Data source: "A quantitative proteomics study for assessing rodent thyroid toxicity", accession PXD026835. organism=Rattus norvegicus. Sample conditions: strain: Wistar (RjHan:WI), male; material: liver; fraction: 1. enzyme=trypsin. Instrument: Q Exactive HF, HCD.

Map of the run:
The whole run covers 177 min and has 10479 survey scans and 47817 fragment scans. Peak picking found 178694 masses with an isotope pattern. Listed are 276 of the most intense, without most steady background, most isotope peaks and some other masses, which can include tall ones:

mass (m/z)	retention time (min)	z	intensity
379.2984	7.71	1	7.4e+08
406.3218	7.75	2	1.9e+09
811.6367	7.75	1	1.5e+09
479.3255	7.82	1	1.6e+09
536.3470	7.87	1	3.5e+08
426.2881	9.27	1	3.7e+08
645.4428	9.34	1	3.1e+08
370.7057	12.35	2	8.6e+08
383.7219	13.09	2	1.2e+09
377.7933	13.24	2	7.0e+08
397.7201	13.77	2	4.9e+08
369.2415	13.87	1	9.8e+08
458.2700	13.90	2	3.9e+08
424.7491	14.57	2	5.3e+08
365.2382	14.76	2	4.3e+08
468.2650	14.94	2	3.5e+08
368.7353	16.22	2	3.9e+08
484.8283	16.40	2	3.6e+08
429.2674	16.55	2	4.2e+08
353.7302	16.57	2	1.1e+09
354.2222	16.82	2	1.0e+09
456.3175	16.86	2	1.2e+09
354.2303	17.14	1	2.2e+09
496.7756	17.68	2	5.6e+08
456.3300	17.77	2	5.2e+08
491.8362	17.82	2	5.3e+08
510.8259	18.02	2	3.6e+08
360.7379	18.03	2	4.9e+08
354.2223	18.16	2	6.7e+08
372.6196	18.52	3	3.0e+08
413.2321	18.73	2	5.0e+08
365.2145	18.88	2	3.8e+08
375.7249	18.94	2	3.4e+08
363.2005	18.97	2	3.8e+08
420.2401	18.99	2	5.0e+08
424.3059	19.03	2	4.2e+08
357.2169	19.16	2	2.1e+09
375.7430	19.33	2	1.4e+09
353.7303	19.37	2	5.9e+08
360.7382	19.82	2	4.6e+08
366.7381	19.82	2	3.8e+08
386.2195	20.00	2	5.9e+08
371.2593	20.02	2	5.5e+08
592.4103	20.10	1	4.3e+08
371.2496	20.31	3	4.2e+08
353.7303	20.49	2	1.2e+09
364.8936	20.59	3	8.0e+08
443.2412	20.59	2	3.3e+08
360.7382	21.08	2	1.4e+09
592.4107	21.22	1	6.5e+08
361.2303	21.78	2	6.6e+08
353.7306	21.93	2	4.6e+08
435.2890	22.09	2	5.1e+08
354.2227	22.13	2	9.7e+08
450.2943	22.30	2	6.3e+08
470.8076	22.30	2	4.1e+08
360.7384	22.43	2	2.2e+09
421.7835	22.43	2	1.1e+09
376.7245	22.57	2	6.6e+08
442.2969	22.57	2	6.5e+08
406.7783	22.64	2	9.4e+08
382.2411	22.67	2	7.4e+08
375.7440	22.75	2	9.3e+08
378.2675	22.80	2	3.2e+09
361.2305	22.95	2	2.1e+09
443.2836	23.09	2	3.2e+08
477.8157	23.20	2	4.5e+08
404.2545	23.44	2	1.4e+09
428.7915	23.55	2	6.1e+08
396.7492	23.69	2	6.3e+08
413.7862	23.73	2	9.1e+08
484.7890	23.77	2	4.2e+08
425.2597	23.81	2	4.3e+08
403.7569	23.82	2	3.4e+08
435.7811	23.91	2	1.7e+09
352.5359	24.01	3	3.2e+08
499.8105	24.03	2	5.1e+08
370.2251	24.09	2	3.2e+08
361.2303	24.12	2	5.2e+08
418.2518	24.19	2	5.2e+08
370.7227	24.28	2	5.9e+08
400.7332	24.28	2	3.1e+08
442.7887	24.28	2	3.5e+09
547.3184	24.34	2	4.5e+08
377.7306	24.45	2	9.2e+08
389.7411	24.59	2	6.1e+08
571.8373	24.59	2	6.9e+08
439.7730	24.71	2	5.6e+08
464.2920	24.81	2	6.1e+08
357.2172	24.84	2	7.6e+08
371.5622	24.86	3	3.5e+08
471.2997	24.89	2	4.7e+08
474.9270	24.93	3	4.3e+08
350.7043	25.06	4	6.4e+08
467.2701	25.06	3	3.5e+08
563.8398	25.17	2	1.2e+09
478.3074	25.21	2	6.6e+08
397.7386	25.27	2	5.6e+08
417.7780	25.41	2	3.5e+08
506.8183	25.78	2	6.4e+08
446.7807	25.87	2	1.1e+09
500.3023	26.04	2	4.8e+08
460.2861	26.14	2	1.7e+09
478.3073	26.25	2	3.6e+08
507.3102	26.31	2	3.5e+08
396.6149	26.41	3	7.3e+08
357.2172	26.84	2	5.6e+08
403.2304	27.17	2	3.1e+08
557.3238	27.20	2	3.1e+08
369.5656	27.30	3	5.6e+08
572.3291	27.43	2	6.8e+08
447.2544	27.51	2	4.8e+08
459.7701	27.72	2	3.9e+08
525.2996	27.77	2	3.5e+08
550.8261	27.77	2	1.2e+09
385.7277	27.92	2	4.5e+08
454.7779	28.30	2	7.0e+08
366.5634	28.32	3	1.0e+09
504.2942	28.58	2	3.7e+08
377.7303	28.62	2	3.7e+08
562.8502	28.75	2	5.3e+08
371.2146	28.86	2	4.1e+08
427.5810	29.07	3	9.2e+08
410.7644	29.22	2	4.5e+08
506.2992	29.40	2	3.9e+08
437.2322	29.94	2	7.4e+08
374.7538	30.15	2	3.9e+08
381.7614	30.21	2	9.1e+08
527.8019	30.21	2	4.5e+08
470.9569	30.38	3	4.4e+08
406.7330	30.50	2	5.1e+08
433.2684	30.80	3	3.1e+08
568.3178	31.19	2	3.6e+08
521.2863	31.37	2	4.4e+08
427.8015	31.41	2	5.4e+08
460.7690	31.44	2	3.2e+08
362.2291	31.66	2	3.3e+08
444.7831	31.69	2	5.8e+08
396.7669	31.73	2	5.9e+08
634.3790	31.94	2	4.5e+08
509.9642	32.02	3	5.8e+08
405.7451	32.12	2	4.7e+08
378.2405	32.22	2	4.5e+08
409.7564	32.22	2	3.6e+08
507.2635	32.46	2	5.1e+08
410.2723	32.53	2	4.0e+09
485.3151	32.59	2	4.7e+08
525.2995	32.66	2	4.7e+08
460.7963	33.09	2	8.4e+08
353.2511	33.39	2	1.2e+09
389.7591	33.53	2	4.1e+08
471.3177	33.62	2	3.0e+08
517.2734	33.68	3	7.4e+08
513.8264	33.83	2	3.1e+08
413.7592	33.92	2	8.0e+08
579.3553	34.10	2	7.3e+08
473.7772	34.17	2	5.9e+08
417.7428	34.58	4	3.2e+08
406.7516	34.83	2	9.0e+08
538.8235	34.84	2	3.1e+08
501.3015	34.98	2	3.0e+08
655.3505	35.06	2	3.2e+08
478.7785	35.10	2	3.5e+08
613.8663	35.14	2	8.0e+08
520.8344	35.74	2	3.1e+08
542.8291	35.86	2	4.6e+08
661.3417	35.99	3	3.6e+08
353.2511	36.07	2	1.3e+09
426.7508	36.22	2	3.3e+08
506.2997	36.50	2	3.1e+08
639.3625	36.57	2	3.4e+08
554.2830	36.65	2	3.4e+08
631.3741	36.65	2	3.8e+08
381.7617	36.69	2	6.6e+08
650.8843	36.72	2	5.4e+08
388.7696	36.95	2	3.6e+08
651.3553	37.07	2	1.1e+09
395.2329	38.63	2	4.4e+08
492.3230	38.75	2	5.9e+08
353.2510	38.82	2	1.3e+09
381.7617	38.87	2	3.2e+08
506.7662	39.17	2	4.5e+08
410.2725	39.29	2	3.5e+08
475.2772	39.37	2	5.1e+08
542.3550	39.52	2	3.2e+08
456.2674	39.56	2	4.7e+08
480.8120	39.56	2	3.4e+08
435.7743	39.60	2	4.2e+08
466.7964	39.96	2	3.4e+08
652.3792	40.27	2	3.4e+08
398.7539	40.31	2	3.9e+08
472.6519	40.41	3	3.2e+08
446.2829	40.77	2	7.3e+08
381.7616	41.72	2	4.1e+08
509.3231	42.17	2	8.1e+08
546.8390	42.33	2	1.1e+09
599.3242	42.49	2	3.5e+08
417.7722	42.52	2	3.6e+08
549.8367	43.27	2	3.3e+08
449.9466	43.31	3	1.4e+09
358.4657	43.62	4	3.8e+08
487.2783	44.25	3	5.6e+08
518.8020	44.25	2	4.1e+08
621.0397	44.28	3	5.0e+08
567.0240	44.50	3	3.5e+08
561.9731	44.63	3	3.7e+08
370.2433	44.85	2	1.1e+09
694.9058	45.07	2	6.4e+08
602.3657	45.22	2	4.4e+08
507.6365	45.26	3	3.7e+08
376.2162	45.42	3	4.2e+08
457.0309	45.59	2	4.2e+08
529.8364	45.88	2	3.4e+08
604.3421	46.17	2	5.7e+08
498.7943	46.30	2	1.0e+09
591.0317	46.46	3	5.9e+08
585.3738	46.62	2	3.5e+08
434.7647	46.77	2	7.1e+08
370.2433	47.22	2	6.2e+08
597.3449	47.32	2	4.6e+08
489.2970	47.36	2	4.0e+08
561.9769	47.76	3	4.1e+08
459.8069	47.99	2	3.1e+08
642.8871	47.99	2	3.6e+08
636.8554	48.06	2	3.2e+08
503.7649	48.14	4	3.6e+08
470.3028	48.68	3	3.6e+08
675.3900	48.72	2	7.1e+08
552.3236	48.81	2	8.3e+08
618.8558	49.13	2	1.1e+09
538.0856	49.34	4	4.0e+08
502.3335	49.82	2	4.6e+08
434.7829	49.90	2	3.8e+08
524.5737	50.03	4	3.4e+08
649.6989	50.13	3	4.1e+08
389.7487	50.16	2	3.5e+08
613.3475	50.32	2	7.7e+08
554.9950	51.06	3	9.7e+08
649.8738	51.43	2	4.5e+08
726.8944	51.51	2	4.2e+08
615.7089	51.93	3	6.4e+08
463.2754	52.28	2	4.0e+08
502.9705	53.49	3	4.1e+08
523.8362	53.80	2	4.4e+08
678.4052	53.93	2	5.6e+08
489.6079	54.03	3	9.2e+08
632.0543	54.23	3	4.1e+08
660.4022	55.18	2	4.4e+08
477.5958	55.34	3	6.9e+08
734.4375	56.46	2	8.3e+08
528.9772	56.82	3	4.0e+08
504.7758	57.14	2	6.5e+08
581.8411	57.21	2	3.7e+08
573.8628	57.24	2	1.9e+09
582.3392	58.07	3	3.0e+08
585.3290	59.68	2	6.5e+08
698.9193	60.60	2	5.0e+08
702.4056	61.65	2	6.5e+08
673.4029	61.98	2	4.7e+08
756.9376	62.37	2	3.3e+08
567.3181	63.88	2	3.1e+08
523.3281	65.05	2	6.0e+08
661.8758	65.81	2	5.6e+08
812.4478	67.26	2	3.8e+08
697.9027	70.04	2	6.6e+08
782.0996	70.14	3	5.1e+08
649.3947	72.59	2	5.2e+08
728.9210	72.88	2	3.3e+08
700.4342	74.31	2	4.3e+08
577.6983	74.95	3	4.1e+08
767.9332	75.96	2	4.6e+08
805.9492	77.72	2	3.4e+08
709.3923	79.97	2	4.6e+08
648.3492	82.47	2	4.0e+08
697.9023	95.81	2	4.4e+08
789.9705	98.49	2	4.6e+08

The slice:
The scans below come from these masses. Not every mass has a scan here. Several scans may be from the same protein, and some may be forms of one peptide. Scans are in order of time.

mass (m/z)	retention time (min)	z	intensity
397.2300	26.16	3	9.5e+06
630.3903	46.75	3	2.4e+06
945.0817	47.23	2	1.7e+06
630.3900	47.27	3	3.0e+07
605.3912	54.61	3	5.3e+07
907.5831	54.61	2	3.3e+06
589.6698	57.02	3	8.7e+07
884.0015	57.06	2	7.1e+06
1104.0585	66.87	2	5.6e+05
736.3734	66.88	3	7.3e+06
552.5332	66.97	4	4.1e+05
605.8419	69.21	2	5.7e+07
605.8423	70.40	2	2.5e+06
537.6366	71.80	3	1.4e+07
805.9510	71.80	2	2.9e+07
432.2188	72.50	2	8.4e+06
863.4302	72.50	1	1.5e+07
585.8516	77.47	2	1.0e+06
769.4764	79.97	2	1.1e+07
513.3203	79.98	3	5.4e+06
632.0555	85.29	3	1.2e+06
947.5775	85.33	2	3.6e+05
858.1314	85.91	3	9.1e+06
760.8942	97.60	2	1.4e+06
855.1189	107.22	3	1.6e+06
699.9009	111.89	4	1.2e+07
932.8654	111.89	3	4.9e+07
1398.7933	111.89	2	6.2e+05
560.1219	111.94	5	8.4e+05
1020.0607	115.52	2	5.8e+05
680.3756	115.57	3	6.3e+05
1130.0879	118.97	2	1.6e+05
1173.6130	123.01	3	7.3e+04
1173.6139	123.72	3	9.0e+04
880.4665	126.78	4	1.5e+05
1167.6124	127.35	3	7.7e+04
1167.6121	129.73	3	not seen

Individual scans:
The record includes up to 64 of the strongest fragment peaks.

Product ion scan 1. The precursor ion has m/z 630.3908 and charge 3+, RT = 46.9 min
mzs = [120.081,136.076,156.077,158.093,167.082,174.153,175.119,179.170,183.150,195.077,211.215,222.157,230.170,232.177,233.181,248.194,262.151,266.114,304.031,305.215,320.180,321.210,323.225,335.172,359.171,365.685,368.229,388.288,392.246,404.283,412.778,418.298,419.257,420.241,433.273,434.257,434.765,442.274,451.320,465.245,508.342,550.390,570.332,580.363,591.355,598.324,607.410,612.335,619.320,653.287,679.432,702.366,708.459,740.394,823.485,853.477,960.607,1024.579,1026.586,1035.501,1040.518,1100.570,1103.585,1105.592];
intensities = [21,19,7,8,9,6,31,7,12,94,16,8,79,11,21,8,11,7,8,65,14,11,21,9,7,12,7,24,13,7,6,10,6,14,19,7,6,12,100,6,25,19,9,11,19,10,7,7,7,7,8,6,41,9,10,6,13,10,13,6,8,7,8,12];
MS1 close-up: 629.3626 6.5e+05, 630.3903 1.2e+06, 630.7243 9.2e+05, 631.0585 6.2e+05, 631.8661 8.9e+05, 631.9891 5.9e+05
Candidates:
1) (tmtpro)-SK(tmtpro)IEDGTVK(tmtpro) [0.99]
Identified fragments: 451.320 (y1); 550.390 (y2); 708.459 (y4); 823.485 (y5); 392.246 (b1); 412.778 (b2++); 591.355 (b5++); 305.215 (intact tag)

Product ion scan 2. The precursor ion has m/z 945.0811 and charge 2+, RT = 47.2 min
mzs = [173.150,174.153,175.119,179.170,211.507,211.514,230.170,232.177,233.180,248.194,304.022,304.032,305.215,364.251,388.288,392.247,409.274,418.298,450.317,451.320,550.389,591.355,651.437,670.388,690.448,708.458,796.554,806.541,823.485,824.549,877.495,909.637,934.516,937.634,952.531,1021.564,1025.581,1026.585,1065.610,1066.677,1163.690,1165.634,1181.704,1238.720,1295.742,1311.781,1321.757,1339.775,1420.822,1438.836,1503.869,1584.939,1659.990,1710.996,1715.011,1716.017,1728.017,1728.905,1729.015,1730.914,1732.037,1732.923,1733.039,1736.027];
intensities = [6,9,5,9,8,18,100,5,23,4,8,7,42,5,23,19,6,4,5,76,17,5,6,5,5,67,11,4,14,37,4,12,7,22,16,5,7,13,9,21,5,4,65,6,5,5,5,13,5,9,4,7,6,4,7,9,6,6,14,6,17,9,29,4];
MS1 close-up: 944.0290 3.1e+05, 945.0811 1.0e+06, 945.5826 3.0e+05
Same neutral mass as scan 1, at another charge and at about the same time. The peaks in common include that scan's b1, b5++, y1, y2, y4 and y5.
Candidates:
1) (tmtpro)-SK(tmtpro)IEDGTVK(tmtpro) [0.99]
Identified fragments: 451.320 (y1); 550.389 (y2); 651.437 (y3); 708.458 (y4); 823.485 (y5); 952.531 (y6); 1065.610 (y7); 392.247 (b1); 824.549 (b2); 937.634 (b3); 1066.677 (b4); 1181.704 (b5); 591.355 (b5++); 1238.720 (b6); 1339.775 (b7); 670.388 (b7++); 1438.836 (b8); 690.448 (y4-H2O); 934.516 (y6-H2O); 806.541 (b2-H2O); 1163.690 (b5-H2O); 1321.757 (b7-H2O); 1420.822 (b8-H2O); 364.251 (a1); 796.554 (a2); 909.637 (a3); 1311.781 (a7); 305.215 (intact tag)

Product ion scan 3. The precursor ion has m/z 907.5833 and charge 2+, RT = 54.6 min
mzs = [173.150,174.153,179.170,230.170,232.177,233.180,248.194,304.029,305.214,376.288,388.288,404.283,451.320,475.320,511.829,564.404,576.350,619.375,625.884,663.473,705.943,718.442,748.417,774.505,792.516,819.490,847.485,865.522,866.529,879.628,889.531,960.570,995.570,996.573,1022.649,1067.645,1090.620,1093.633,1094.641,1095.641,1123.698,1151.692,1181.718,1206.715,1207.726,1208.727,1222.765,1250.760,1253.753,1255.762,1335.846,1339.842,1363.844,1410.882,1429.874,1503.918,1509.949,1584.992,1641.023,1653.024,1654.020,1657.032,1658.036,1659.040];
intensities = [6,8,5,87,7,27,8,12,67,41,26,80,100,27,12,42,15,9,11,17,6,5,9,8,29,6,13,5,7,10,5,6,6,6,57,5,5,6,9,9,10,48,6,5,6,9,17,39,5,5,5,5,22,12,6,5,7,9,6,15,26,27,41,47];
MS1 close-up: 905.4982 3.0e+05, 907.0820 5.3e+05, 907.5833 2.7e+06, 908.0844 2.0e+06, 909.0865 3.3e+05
Candidates:
1) (tmtpro)-VAK(tmtpro)DEVIK(tmtpro) [0.99]
Identified fragments: 451.320 (y1); 564.404 (y2); 663.473 (y3); 792.516 (y4); 1339.842 (y6); 1410.882 (y7); 705.943 (y7++); 404.283 (b1); 475.320 (b2); 1022.649 (b4); 511.829 (b4++); 1151.692 (b5); 576.350 (b5++); 1250.760 (b6); 625.884 (b6++); 1363.844 (b7); 774.505 (y4-H2O); 889.531 (y5-H2O); 376.288 (a1); 879.628 (a3); 1123.698 (a5); 1222.765 (a6); 1335.846 (a7); 619.375 (int AK(tmtpro)D); 748.417 (int AK(tmtpro)DE); 305.214 (intact tag)

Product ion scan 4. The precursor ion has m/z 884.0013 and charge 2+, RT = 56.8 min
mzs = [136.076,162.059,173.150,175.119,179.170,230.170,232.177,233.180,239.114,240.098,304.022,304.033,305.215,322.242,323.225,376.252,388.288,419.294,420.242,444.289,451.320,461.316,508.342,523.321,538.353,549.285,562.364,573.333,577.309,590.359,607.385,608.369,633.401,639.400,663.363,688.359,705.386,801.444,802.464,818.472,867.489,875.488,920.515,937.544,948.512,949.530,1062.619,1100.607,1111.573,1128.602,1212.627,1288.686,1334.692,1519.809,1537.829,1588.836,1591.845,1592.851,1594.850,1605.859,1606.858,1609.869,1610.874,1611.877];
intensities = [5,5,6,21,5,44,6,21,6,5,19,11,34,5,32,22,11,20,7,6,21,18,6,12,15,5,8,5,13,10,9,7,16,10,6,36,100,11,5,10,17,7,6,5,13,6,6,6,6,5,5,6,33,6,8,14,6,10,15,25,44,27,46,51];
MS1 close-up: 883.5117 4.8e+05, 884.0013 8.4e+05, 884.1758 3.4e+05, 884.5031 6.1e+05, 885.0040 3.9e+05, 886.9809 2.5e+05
Candidates:
1) (tmtpro)-REDIFYTSK(tmtpro) [0.99]
Identified fragments: 451.320 (y1); 538.353 (y2); 639.400 (y3); 802.464 (y4); 949.530 (y5); 1062.619 (y6); 461.316 (b1); 590.359 (b2); 705.386 (b3); 818.472 (b4); 1128.602 (b6); 1288.686 (y8-H2O); 573.333 (b2-NH3); 688.359 (b3-NH3); 801.444 (b4-NH3); 948.512 (b5-NH3); 1111.573 (b6-NH3); 1212.627 (b7-NH3); 562.364 (a2); 1100.607 (a6); 875.488 (precursor-NH3++); 136.076 (imm Y); 305.215 (intact tag)

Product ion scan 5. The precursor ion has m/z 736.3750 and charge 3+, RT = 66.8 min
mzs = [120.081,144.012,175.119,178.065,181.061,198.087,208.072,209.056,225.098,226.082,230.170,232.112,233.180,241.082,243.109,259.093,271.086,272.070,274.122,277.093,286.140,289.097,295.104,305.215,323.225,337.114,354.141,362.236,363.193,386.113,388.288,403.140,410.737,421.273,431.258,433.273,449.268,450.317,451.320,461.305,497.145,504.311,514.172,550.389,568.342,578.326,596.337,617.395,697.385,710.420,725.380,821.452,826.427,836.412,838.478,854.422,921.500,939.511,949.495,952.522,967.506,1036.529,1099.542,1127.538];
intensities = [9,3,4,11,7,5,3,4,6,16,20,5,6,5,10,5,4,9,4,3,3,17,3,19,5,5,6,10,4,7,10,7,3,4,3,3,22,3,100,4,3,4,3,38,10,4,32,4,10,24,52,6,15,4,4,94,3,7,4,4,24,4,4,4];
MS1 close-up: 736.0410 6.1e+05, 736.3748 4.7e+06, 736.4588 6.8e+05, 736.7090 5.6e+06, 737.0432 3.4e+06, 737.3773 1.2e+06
Candidates:
1) (tmtpro)-GSFEELC(cam)QNQC(cam)VK(tmtpro) [0.99]
Identified fragments: 451.320 (y1); 550.389 (y2); 710.420 (y3); 838.478 (y4); 952.522 (y5); 362.236 (b1); 449.268 (b2); 596.337 (b3); 725.380 (b4); 854.422 (b5); 967.506 (b6); 1127.538 (b7); 821.452 (y4-NH3); 431.258 (b2-H2O); 578.326 (b3-H2O); 836.412 (b5-H2O); 949.495 (b6-H2O); 421.273 (a2); 568.342 (a3); 697.385 (a4); 826.427 (a5); 939.511 (a6); 1099.542 (a7); 241.082 (int EE-H2O); 243.109 (int QN); 259.093 (int EE); 274.122 (int LC(cam)); 289.097 (int C(cam)Q); 403.140 (int C(cam)QN); 120.081 (imm F); 305.215 (intact tag)

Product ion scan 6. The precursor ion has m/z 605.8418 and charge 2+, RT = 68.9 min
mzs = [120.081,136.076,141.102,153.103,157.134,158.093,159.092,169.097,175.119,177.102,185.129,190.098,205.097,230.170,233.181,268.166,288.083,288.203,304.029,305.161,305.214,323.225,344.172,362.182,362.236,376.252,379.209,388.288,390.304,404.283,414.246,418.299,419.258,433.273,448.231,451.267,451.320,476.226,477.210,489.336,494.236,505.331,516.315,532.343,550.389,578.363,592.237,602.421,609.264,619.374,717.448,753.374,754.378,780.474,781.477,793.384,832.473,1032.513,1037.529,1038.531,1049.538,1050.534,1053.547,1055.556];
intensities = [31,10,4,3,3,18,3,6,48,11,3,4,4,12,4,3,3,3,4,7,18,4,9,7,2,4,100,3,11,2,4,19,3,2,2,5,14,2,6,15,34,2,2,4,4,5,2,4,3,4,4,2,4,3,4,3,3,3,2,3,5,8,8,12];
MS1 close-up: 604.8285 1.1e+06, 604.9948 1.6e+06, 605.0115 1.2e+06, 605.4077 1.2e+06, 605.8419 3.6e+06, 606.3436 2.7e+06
Candidates:
1) (tmtpro)-IAIDN(deam)GFR [0.99]
Identified fragments: 175.119 (y1); 379.209 (y3); 494.236 (y4); 609.264 (y5); 793.384 (y7); 418.299 (b1); 489.336 (b2); 602.421 (b3); 717.448 (b4); 832.473 (b5); 158.093 (y1-NH3); 305.161 (y2-NH3); 362.182 (y3-NH3); 476.226 (y4-H2O); 477.210 (y4-NH3); 592.237 (y5-NH3); 390.304 (a1); 157.134 (int AI-CO); 177.102 (int GF-CO); 185.129 (int AI); 205.097 (int GF); 288.083 (int DN(deam)G); 120.081 (imm F); 305.214 (intact tag)

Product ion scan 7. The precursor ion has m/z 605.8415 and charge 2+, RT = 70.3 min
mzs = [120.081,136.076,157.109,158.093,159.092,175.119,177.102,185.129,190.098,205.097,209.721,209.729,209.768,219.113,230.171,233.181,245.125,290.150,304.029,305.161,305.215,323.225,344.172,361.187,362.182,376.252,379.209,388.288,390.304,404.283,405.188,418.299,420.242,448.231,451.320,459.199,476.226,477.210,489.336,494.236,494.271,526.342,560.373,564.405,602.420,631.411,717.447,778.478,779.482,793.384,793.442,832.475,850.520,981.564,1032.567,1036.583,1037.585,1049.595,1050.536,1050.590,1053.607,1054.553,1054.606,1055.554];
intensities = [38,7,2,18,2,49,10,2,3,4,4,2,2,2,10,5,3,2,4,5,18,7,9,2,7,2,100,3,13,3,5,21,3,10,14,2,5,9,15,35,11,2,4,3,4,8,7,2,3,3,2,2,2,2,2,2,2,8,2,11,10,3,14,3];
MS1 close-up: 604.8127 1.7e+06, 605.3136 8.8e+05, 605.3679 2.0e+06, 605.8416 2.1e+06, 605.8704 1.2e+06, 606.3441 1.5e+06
The same precursor as scan 6. Recurring here: that scan's b2, b3, b4, b5, y1, y3, y4 and y7.
Candidates:
1) (tmtpro)-IAIDN(deam)GFR [0.99]
Identified fragments: 175.119 (y1); 379.209 (y3); 494.236 (y4); 793.384 (y7); 418.299 (b1); 489.336 (b2); 602.420 (b3); 717.447 (b4); 832.475 (b5); 157.109 (y1-H2O); 158.093 (y1-NH3); 305.161 (y2-NH3); 362.182 (y3-NH3); 476.226 (y4-H2O); 477.210 (y4-NH3); 390.304 (a1); 177.102 (int GF-CO); 185.129 (int AI); 205.097 (int GF); 120.081 (imm F); 305.215 (intact tag)

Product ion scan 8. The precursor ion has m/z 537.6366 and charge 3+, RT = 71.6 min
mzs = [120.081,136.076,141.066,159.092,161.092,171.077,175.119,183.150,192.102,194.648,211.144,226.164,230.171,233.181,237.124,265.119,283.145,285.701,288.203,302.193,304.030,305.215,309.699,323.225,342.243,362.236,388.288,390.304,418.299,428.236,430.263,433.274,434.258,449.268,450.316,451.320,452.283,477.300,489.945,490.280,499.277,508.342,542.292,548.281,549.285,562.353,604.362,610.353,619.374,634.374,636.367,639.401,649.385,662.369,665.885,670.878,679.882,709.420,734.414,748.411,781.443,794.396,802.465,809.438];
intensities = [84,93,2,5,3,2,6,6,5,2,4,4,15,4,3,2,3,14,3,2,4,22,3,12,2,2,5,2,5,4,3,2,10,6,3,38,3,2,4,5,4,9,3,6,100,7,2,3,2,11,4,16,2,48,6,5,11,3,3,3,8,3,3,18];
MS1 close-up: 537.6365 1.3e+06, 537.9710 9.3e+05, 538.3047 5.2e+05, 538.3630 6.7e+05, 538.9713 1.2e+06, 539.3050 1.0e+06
Relative to scan 4, the neutral mass is about 156.10 Da lighter. The peaks in common include that scan's y1, y3 and y4. Moved by the same mass: scan 4's b2 to 434.258 (b1 here), b3 to 549.285 (b2 here), b4 to 662.369 (b3 here).
Candidates:
1) (tmtpro)-EDIFYTSK(tmtpro) [0.98]
Identified fragments: 451.320 (y1); 226.164 (y1++); 639.401 (y3); 802.465 (y4); 434.258 (b1); 549.285 (b2); 662.369 (b3); 809.438 (b4); 634.374 (a3); 781.443 (a4); 237.124 (int YT-CO); 265.119 (int YT); 120.081 (imm F); 136.076 (imm Y); 305.215 (intact tag)

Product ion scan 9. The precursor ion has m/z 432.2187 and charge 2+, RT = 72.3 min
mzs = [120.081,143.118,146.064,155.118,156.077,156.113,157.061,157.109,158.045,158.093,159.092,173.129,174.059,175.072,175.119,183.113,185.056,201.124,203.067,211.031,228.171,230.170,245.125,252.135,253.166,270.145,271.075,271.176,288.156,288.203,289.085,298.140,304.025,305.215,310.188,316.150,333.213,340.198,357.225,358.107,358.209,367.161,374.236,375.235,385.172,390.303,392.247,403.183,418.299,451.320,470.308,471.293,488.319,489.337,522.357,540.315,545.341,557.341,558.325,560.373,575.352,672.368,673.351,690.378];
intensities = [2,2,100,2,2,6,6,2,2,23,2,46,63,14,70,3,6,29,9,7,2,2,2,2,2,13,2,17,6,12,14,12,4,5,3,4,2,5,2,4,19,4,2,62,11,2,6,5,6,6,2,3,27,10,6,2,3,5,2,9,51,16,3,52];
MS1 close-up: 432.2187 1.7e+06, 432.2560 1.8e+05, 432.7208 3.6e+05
Candidates:
1) (ac)-MDSISLR [0.99]
Identified fragments: 175.119 (y1); 288.203 (y2); 375.235 (y3); 488.319 (y4); 575.352 (y5); 690.378 (y6); 174.059 (b1); 289.085 (b2); 157.109 (y1-H2O); 158.093 (y1-NH3); 271.176 (y2-NH3); 357.225 (y3-H2O); 358.209 (y3-NH3); 470.308 (y4-H2O); 471.293 (y4-NH3); 557.341 (y5-H2O); 558.325 (y5-NH3); 672.368 (y6-H2O); 673.351 (y6-NH3); 271.075 (b2-H2O); 358.107 (b3-H2O); 146.064 (a1); 173.129 (int SI-CO); 175.072 (int DS-CO); 183.113 (int SI-H2O); 185.056 (int DS-H2O); 201.124 (int SI); 203.067 (int DS); 270.145 (int SIS-H2O); 288.156 (int SIS); 298.140 (int DSI-H2O); 316.150 (int DSI); 403.183 (int DSIS)

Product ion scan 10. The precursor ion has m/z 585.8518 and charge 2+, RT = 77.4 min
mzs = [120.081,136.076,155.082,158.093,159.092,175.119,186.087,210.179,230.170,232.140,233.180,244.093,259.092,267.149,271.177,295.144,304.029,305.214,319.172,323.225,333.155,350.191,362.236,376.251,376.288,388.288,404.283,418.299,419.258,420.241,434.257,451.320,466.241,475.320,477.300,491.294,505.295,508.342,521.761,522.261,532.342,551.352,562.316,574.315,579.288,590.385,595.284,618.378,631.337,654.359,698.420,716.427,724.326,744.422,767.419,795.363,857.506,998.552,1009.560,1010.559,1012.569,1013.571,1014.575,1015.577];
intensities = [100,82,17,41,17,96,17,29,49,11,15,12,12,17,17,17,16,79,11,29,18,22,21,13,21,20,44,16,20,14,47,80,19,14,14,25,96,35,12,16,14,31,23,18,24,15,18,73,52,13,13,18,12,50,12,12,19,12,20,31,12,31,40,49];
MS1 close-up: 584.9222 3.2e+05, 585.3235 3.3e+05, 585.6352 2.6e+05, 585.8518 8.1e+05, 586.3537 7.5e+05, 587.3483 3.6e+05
Candidates:
1) (tmtpro)-VFFGQLR [0.90]
Identified fragments: 175.119 (y1); 767.419 (y6); 404.283 (b1); 551.352 (b2); 698.420 (b3); 158.093 (y1-NH3); 271.177 (y2-NH3); 376.288 (a1); 333.155 (int FGQ); 120.081 (imm F); 305.214 (intact tag)

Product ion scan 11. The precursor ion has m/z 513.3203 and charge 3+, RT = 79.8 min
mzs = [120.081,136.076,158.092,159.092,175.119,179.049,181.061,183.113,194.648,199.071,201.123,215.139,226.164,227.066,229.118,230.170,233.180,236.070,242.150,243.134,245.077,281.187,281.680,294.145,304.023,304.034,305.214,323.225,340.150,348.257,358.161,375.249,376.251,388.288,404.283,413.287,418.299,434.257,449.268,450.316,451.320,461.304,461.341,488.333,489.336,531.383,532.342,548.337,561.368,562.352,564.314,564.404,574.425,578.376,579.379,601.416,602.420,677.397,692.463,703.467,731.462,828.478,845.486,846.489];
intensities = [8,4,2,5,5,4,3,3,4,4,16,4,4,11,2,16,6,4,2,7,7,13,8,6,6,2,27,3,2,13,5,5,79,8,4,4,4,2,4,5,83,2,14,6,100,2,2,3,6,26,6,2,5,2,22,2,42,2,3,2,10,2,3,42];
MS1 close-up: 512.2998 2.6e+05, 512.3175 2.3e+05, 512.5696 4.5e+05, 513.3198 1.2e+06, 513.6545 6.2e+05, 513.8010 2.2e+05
Candidates:
1) (tmtpro)-AILEDLQK(tmtpro) [0.99]
Identified fragments: 451.320 (y1); 226.164 (y1++); 579.379 (y2); 692.463 (y3); 376.251 (b1); 489.336 (b2); 602.420 (b3); 731.462 (b4); 846.489 (b5); 561.368 (y2-H2O); 562.352 (y2-NH3); 281.680 (y2-NH3++); 828.478 (b5-H2O); 348.257 (a1); 461.341 (a2); 574.425 (a3); 703.467 (a4); 201.123 (int DL-CO); 215.139 (int LE-CO); 227.066 (int ED-H2O); 229.118 (int DL); 242.150 (int LQ); 243.134 (int LE); 245.077 (int ED); 340.150 (int LED-H2O); 358.161 (int LED); 305.214 (intact tag)

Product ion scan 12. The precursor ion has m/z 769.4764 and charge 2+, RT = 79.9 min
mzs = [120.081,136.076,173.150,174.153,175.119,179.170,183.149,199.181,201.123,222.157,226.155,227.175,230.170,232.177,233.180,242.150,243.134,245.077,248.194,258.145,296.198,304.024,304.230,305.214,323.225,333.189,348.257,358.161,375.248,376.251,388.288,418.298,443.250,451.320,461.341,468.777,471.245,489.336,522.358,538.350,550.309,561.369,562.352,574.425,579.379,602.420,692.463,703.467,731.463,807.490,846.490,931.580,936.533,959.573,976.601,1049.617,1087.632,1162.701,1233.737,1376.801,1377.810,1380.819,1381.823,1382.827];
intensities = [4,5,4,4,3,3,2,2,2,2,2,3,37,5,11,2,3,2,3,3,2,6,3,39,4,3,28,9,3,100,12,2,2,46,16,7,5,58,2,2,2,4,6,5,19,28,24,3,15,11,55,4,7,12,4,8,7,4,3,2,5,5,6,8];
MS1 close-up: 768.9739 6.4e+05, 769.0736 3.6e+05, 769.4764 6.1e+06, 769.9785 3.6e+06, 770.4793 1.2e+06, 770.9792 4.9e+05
Same neutral mass as scan 11, in a different charge state and at about the same time. Shared peaks include scan 11's b1, b2, b3, b4, b5, y1, y2 and y3.
Candidates:
1) (tmtpro)-AILEDLQK(tmtpro) [0.99]
Identified fragments: 451.320 (y1); 579.379 (y2); 692.463 (y3); 807.490 (y4); 936.533 (y5); 1049.617 (y6); 1162.701 (y7); 376.251 (b1); 489.336 (b2); 602.420 (b3); 731.463 (b4); 846.490 (b5); 959.573 (b6); 1087.632 (b7); 561.369 (y2-H2O); 562.352 (y2-NH3); 348.257 (a1); 461.341 (a2); 574.425 (a3); 703.467 (a4); 931.580 (a6); 199.181 (int IL-CO); 227.175 (int IL); 242.150 (int LQ); 243.134 (int LE); 245.077 (int ED); 358.161 (int LED); 471.245 (int ILED); 305.214 (intact tag)

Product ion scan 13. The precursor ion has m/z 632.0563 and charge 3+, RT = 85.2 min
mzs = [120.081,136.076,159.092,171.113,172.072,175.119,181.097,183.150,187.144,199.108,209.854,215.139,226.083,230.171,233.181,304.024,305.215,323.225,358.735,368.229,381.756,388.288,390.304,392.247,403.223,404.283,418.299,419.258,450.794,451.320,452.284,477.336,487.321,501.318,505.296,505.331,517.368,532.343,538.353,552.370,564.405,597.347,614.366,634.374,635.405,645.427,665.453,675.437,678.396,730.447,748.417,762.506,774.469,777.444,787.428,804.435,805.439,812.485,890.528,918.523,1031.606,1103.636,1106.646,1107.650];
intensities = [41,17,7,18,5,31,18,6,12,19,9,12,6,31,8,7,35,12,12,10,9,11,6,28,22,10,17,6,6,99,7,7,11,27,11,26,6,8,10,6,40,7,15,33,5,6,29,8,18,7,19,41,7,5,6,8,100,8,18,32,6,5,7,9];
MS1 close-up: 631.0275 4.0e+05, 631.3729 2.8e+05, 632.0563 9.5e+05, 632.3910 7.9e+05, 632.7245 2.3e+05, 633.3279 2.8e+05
Candidates:
1) (tmtpro)-SIENGLLTPTLK(tmtpro) [0.99]
Identified fragments: 451.320 (y1); 564.405 (y2); 665.453 (y3); 762.506 (y4); 381.756 (y4++); 392.247 (b1); 505.331 (b2); 634.374 (b3); 748.417 (b4); 805.439 (b5); 918.523 (b6); 1031.606 (b7); 487.321 (b2-H2O); 787.428 (b5-H2O); 477.336 (a2); 777.444 (a5); 890.528 (a6); 171.113 (int GL); 172.072 (int NG); 181.097 (int TP-H2O); 187.144 (int LT-CO); 199.108 (int TP); 215.139 (int LT); 305.215 (intact tag)

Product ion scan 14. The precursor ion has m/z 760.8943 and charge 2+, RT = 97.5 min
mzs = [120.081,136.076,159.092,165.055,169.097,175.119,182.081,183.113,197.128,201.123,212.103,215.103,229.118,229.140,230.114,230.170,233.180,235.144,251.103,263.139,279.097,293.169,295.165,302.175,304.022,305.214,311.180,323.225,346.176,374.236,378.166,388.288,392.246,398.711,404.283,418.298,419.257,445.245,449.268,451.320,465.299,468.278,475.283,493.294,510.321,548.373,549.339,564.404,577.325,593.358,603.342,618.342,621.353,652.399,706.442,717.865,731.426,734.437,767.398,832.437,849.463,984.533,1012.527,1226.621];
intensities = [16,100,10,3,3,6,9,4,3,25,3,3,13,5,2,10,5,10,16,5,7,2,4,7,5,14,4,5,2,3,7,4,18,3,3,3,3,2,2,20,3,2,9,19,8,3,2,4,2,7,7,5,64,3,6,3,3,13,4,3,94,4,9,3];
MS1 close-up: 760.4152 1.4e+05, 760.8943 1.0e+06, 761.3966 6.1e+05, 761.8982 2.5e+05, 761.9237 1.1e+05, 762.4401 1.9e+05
Candidates:
1) (tmtpro)-STQLDYVDLY [0.99]
Identified fragments: 182.081 (y1); 295.165 (y2); 392.246 (b1); 493.294 (b2); 621.353 (b3); 734.437 (b4); 849.463 (b5); 1012.527 (b6); 1226.621 (b8); 475.283 (b2-H2O); 603.342 (b3-H2O); 832.437 (b5-NH3); 465.299 (a2); 593.358 (a3); 706.442 (a4); 984.533 (a6); 201.123 (int LD-CO); 212.103 (int TQ-H2O); 215.103 (int VD); 229.118 (int LD); 230.114 (int TQ); 235.144 (int YV-CO); 251.103 (int DY-CO); 263.139 (int YV); 279.097 (int DY); 378.166 (int DYV); 136.076 (imm Y); 305.214 (intact tag)

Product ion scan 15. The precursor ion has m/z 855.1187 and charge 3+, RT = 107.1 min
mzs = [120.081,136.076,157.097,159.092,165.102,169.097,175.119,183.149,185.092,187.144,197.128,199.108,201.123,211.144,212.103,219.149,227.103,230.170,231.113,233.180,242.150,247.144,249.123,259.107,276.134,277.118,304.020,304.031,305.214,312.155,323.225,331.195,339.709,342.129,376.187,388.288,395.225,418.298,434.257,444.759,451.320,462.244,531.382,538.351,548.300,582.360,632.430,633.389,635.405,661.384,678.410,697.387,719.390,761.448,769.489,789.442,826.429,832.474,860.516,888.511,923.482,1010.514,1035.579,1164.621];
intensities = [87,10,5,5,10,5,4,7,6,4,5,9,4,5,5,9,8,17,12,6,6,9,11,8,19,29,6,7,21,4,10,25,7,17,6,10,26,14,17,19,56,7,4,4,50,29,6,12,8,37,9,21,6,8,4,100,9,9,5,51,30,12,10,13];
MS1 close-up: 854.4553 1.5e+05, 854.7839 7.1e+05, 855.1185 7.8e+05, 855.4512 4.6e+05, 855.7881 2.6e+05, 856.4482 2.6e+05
Candidates:
1) (tmtpro)-ENLQVFEFQLSPEDMK(tmtpro) with an M+1 precursor [0.90]
Identified fragments: 451.320 (y1); 582.360 (y2); 697.387 (y3); 826.429 (y4); 923.482 (y5); 462.244 (y5++); 1010.514 (y6); 434.257 (b1); 548.300 (b2); 661.384 (b3); 789.442 (b4); 888.511 (b5); 1035.579 (b6); 1164.621 (b7); 633.389 (a3); 761.448 (a4); 860.516 (a5); 157.097 (int SP-CO); 185.092 (int SP); 199.108 (int PE-CO); 201.123 (int LS); 219.149 (int VF-CO); 227.103 (int PE); 242.150 (int LQ); 247.144 (int VF); 249.123 (int FE-CO); 259.107 (int FE-H2O); 276.134 (int FQ); 277.118 (int FE); 342.129 (int PED); 376.187 (int VFE); 120.081 (imm F); 305.214 (intact tag)

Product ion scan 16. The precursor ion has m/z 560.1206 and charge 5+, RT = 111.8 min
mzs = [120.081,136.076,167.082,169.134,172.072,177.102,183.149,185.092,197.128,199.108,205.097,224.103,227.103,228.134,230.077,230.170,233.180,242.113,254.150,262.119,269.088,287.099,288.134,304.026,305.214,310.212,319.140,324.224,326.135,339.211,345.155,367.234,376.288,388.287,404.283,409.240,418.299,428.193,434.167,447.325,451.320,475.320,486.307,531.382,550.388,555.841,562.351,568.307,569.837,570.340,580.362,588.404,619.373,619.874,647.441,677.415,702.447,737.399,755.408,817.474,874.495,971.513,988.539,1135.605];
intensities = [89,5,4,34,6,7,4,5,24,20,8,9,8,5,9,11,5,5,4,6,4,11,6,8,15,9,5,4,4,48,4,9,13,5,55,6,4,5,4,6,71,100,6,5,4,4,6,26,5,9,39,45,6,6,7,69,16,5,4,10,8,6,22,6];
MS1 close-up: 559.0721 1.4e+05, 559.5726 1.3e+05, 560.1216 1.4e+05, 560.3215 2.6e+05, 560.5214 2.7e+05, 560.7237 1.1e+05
Candidates:
1) (tmtpro)-VALNDGNFIPVLGFGTTVPEK(tmtpro) [0.99]
Identified fragments: 451.320 (y1); 580.362 (y2); 677.415 (y3); 339.211 (y3++); 404.283 (b1); 475.320 (b2); 588.404 (b3); 702.447 (b4); 817.474 (b5); 874.495 (b6); 988.539 (b7); 1135.605 (b8); 562.351 (y2-H2O); 971.513 (b7-NH3); 376.288 (a1); 447.325 (a2); 169.134 (int PV-CO); 172.072 (int GN); 177.102 (int GF-CO); 197.128 (int PV); 199.108 (int PE-CO); 205.097 (int GF); 227.103 (int PE); 228.134 (int LN); 230.077 (int ND); 262.119 (int NF); 287.099 (int NDG); 310.212 (int IPV); 319.140 (int GNF); 367.234 (int PVLG); 434.167 (int DGNF); 120.081 (imm F); 305.214 (intact tag)

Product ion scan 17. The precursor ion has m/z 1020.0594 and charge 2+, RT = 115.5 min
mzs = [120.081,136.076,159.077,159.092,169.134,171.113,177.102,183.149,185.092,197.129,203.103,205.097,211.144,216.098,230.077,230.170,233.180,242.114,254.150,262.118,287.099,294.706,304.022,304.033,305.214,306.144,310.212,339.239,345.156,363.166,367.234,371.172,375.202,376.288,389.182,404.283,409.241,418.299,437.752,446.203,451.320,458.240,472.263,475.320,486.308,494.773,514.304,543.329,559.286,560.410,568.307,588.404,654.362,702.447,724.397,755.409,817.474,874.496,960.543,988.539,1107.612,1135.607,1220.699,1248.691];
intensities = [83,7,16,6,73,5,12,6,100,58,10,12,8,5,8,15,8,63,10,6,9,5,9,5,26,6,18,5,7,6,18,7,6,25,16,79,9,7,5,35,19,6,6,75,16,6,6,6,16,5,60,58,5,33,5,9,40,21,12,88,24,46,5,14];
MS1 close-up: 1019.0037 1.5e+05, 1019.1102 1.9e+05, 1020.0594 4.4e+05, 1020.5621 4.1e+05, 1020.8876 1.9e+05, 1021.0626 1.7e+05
Against scan 16, this peptide measures about 757.46 Da lighter. Shared peaks include that scan's b1, b2, b3, b4, b5, b6, b7 and b8.
Candidates:
1) (tmtpro)-VALNDGNFIPVLGFGTT [0.99]
Identified fragments: 404.283 (b1); 475.320 (b2); 588.404 (b3); 702.447 (b4); 817.474 (b5); 874.496 (b6); 988.539 (b7); 1135.607 (b8); 1248.691 (b9); 203.103 (y2-H2O); 376.288 (a1); 560.410 (a3); 960.543 (a7); 1107.612 (a8); 1220.699 (a9); 159.077 (int GT); 169.134 (int PV-CO); 171.113 (int LG); 177.102 (int GF-CO); 183.149 (int IP-CO); 197.129 (int PV); 205.097 (int GF); 211.144 (int IP); 230.077 (int ND); 262.118 (int NF); 287.099 (int NDG); 306.144 (int FGT); 310.212 (int IPV); 363.166 (int GFGT); 367.234 (int PVLG); 375.202 (int NFI); 514.304 (int PVLGF); 120.081 (imm F); 305.214 (intact tag)

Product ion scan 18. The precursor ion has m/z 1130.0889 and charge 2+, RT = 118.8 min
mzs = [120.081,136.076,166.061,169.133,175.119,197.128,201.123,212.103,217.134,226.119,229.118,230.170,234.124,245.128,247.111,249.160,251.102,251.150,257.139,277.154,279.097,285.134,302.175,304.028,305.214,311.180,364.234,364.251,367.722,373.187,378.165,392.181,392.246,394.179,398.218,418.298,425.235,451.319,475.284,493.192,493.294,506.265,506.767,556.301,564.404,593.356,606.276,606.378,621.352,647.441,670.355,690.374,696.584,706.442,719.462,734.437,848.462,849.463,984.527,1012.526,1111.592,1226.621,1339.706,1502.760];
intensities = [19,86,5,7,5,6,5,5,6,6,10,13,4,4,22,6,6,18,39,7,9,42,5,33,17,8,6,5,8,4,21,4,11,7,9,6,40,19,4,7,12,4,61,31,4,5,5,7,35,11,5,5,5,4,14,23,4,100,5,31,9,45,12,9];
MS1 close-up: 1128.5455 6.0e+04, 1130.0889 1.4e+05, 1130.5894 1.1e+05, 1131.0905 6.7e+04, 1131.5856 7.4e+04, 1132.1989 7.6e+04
Relative to scan 14, this peptide measures about 738.39 Da heavier. The peaks in common include scan 14's b1, b2, b3, b4, b5, b6 and b8.
Candidates:
1) (tmtpro)-STQLDYVDLYIIHFPM [0.99]
Identified fragments: 247.111 (y2); 394.179 (y3); 392.246 (b1); 493.294 (b2); 621.352 (b3); 734.437 (b4); 849.463 (b5); 1012.526 (b6); 1111.592 (b7); 1226.621 (b8); 1339.706 (b9); 1502.760 (b10); 475.284 (b2-H2O); 364.251 (a1); 593.356 (a3); 706.442 (a4); 984.527 (a6); 201.123 (int LD-CO); 217.134 (int FP-CO); 229.118 (int LD); 245.128 (int FP); 249.160 (int LY-CO); 251.102 (int DY-CO); 251.150 (int IH); 257.139 (int HF-CO); 277.154 (int LY); 279.097 (int DY); 285.134 (int HF); 364.234 (int IIH); 378.165 (int DYV); 392.181 (int LDY); 398.218 (int IHF); 493.192 (int DYVD); 120.081 (imm F); 136.076 (imm Y); 305.214 (intact tag)

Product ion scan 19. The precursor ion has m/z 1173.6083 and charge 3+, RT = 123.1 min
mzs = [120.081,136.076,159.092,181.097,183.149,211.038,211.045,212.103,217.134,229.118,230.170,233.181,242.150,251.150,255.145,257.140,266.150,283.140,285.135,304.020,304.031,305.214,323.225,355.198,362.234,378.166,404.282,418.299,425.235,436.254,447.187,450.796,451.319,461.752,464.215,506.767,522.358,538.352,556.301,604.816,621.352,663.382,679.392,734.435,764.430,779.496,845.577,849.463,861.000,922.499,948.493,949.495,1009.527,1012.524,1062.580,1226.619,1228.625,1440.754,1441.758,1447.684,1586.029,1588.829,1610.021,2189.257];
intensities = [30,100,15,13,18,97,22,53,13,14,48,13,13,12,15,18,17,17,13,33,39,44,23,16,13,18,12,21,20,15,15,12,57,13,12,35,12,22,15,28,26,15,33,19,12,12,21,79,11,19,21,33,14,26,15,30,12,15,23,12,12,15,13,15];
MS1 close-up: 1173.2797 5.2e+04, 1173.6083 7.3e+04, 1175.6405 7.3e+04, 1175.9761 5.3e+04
Candidates:
1) (tmtpro)-STQLDYVDLYIIHFPM(ox)ALQ(deam)PGDIFFPR with an M+1 precursor [0.75]
2) (tmtpro)-STQLDYVDLYIIHFPM(ox)ALQPGDIFFPR with an M+2 precursor [0.10]
3) none of these [0.15]
A deamidated peptide is hard to tell from a heavier isotope of the unmodified one.
Identified fragments, taking the likeliest candidate: 679.392 (y5); 948.493 (y8); 621.352 (b3); 734.435 (b4); 849.463 (b5); 1012.524 (b6); 1226.619 (b8); 255.145 (y2-NH3); 378.166 (int DYV); 120.081 (imm F); 136.076 (imm Y); 305.214 (intact tag); 949.495 (y8 isotope)

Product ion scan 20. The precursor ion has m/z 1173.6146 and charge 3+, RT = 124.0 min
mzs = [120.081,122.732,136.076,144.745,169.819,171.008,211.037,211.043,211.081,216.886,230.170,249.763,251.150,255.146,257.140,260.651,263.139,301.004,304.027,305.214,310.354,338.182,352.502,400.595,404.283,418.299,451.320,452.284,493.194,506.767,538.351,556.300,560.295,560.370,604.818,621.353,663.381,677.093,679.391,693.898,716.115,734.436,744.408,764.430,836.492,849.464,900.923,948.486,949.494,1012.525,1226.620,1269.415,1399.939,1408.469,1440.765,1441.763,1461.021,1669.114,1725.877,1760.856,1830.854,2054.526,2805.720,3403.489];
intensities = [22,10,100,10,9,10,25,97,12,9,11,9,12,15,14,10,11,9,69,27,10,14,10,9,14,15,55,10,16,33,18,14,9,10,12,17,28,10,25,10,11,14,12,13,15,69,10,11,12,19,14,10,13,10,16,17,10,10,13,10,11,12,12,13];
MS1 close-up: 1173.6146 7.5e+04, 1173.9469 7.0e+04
Candidates:
1) (tmtpro)-STQLDYVDLYIIHFPM(ox)ALQPGDIFFPR with an M+2 precursor [0.90]
Identified fragments: 679.391 (y5); 948.486 (y8); 621.353 (b3); 734.436 (b4); 849.464 (b5); 1012.525 (b6); 1226.620 (b8); 255.146 (y2-NH3); 1440.765 (y13-CH4SO); 493.194 (int DYVD); 120.081 (imm F); 136.076 (imm Y); 305.214 (intact tag); 949.494 (y8 isotope); 1441.763 (y13-CH4SO isotope)

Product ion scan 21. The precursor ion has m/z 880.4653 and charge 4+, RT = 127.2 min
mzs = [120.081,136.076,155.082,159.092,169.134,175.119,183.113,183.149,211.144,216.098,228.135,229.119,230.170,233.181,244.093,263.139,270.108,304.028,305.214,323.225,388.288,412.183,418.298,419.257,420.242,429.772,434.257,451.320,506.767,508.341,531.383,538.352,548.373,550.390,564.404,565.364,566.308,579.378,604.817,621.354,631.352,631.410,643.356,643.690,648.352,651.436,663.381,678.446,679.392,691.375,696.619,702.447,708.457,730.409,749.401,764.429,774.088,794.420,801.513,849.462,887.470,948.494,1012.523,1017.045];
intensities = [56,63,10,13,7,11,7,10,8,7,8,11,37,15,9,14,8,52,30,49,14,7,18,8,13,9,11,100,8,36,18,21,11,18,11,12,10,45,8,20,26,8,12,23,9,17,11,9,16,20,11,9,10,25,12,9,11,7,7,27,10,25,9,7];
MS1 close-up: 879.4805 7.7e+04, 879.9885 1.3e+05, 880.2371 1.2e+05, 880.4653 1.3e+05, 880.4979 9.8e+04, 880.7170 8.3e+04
Candidates:
1) (tmtpro)-STQLDYVDLYIIHFPM(ox)ALQPGDIFFPR with an M+2 precursor [0.85]
2) none of these [0.15]
Identified fragments: 175.119 (y1); 566.308 (y4); 679.392 (y5); 794.420 (y6); 948.494 (y8); 621.354 (b3); 849.462 (b5); 1012.523 (b6); 270.108 (int PGD); 120.081 (imm F); 136.076 (imm Y); 305.214 (intact tag)

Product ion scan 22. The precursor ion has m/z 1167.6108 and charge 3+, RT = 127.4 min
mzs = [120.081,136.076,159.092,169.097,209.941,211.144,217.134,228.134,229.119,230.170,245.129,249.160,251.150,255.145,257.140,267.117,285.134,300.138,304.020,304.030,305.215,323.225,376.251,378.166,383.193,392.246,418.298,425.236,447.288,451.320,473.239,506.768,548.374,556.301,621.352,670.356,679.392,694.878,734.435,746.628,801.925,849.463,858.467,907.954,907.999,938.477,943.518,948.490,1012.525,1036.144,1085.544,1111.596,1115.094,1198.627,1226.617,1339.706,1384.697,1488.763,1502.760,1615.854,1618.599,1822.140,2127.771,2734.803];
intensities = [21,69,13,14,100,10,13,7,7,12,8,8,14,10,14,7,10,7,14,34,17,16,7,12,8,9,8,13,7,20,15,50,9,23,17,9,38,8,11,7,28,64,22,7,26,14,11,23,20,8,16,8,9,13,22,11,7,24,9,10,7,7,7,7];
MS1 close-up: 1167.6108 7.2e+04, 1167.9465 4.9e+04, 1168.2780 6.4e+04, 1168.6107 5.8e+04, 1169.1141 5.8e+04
Compared with scan 18, this peptide measures about 1241.65 Da heavier. Shared peaks include that scan's b3, b4, b5, b6, b7, b8, b9 and b10. Moved by the same mass: scan 18's y2 to 1488.763 (y13 here).
Candidates:
1) (tmtpro)-STQLDYVDLYIIHFPMALQPGDIFFPR [0.99]
Identified fragments: 679.392 (y5); 948.490 (y8); 1488.763 (y13); 392.246 (b1); 621.352 (b3); 734.435 (b4); 849.463 (b5); 1012.525 (b6); 1111.596 (b7); 1226.617 (b8); 1339.706 (b9); 1502.760 (b10); 1615.854 (b11); 255.145 (y2-NH3); 1198.627 (a8); 300.138 (int PMA); 378.166 (int DYV); 383.193 (int PGDI); 120.081 (imm F); 136.076 (imm Y); 305.215 (intact tag)

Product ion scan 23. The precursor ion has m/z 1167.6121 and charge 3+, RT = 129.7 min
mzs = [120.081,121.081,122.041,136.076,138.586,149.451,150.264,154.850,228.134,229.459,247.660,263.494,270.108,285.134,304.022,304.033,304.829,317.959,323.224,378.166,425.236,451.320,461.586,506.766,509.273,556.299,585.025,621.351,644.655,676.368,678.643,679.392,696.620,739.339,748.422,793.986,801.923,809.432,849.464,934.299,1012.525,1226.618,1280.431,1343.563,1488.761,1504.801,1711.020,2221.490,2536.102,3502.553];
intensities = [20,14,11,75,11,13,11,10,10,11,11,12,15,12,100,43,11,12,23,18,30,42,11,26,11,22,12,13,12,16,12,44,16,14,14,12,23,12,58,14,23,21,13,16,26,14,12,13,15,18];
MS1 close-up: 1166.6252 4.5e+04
The same precursor as scan 22, but 2 min later. The peaks in common include scan 22's b3, b5, b6, b8, y5 and y13.
Candidates:
1) (tmtpro)-STQLDYVDLYIIHFPMALQPGDIFFPR [0.90]
Identified fragments: 679.392 (y5); 1488.761 (y13); 621.351 (b3); 849.464 (b5); 1012.525 (b6); 1226.618 (b8); 270.108 (int PGD); 378.166 (int DYV); 120.081 (imm F); 136.076 (imm Y)

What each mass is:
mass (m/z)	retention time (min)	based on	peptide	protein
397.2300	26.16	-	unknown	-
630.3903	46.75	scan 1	(tmtpro)-SK(tmtpro)IEDGTVK(tmtpro)	Akr1c9 (or a close relative)
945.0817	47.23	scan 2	(tmtpro)-SK(tmtpro)IEDGTVK(tmtpro)	Akr1c9 (or a close relative)
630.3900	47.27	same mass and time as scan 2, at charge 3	(tmtpro)-SK(tmtpro)IEDGTVK(tmtpro)	Akr1c9 (or a close relative)
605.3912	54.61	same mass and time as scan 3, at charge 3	(tmtpro)-VAK(tmtpro)DEVIK(tmtpro)	Akr1c9
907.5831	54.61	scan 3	(tmtpro)-VAK(tmtpro)DEVIK(tmtpro)	Akr1c9
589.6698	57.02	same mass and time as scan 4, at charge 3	(tmtpro)-REDIFYTSK(tmtpro)	Akr1c9 (or a close relative)
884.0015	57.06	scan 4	(tmtpro)-REDIFYTSK(tmtpro)	Akr1c9 (or a close relative)
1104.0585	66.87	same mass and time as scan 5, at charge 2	(tmtpro)-GSFEELC(cam)QNQC(cam)VK(tmtpro)	Acsl5
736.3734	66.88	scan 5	(tmtpro)-GSFEELC(cam)QNQC(cam)VK(tmtpro)	Acsl5
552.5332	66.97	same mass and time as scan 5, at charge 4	(tmtpro)-GSFEELC(cam)QNQC(cam)VK(tmtpro)	Acsl5
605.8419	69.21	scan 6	(tmtpro)-IAIDN(deam)GFR	Akr1c9
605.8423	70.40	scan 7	(tmtpro)-IAIDN(deam)GFR	Akr1c9
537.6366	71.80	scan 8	(tmtpro)-EDIFYTSK(tmtpro)	Akr1c9 (or a close relative)
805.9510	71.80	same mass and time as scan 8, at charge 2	(tmtpro)-EDIFYTSK(tmtpro)	Akr1c9 (or a close relative)
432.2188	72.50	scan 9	(ac)-MDSISLR	Akr1c9
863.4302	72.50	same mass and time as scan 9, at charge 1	(ac)-MDSISLR	Akr1c9
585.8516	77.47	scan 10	(tmtpro)-VFFGQLR	Syvn1
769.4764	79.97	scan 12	(tmtpro)-AILEDLQK(tmtpro)	Acsl5
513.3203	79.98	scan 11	(tmtpro)-AILEDLQK(tmtpro)	Acsl5
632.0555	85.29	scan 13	(tmtpro)-SIENGLLTPTLK(tmtpro)	Acsl5
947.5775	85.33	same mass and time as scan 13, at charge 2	(tmtpro)-SIENGLLTPTLK(tmtpro)	Acsl5
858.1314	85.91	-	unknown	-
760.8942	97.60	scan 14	(tmtpro)-STQLDYVDLY	Akr1c9
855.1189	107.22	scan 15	(tmtpro)-ENLQVFEFQLSPEDMK(tmtpro) with an M+1 precursor	TBER1-S
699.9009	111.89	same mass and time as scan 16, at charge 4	(tmtpro)-VALNDGNFIPVLGFGTTVPEK(tmtpro)	Akr1c9
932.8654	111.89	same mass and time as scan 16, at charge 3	(tmtpro)-VALNDGNFIPVLGFGTTVPEK(tmtpro)	Akr1c9
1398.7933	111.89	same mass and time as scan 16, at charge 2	(tmtpro)-VALNDGNFIPVLGFGTTVPEK(tmtpro)	Akr1c9
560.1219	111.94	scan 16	(tmtpro)-VALNDGNFIPVLGFGTTVPEK(tmtpro)	Akr1c9
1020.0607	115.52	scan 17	(tmtpro)-VALNDGNFIPVLGFGTT	Akr1c9
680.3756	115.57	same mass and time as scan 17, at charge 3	(tmtpro)-VALNDGNFIPVLGFGTT	Akr1c9
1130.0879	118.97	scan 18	(tmtpro)-STQLDYVDLYIIHFPM	Akr1c9
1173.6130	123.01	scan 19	(tmtpro)-STQLDYVDLYIIHFPM(ox)ALQ(deam)PGDIFFPR with an M+1 precursor (uncertain)	Akr1c9
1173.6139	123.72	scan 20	(tmtpro)-STQLDYVDLYIIHFPM(ox)ALQPGDIFFPR with an M+2 precursor	Akr1c9
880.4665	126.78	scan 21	(tmtpro)-STQLDYVDLYIIHFPM(ox)ALQPGDIFFPR with an M+2 precursor	Akr1c9
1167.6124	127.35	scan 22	(tmtpro)-STQLDYVDLYIIHFPMALQPGDIFFPR	Akr1c9
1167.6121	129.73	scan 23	(tmtpro)-STQLDYVDLYIIHFPMALQPGDIFFPR	Akr1c9

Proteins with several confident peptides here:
- Scans 1, 2, 3, 4, 6, 7, 8, 9, 14, 16, 17, 18, 19, 20, 21, 22 and 23: 11 peptides of 3-alpha-hydroxysteroid dehydrogenase (Akr1c9, P23457). These scans cover residues 1-36, 40-47, 67-84 and 105-131 of its 322 residues. 3 of the peptides could also come from a close relative.
- Scans 5, 11, 12 and 13: 3 peptides of Long-chain-fatty-acid--CoA ligase 5 (Acsl5, O88813). These scans cover residues 604-616, 618-625 and 649-660 of its 683 residues.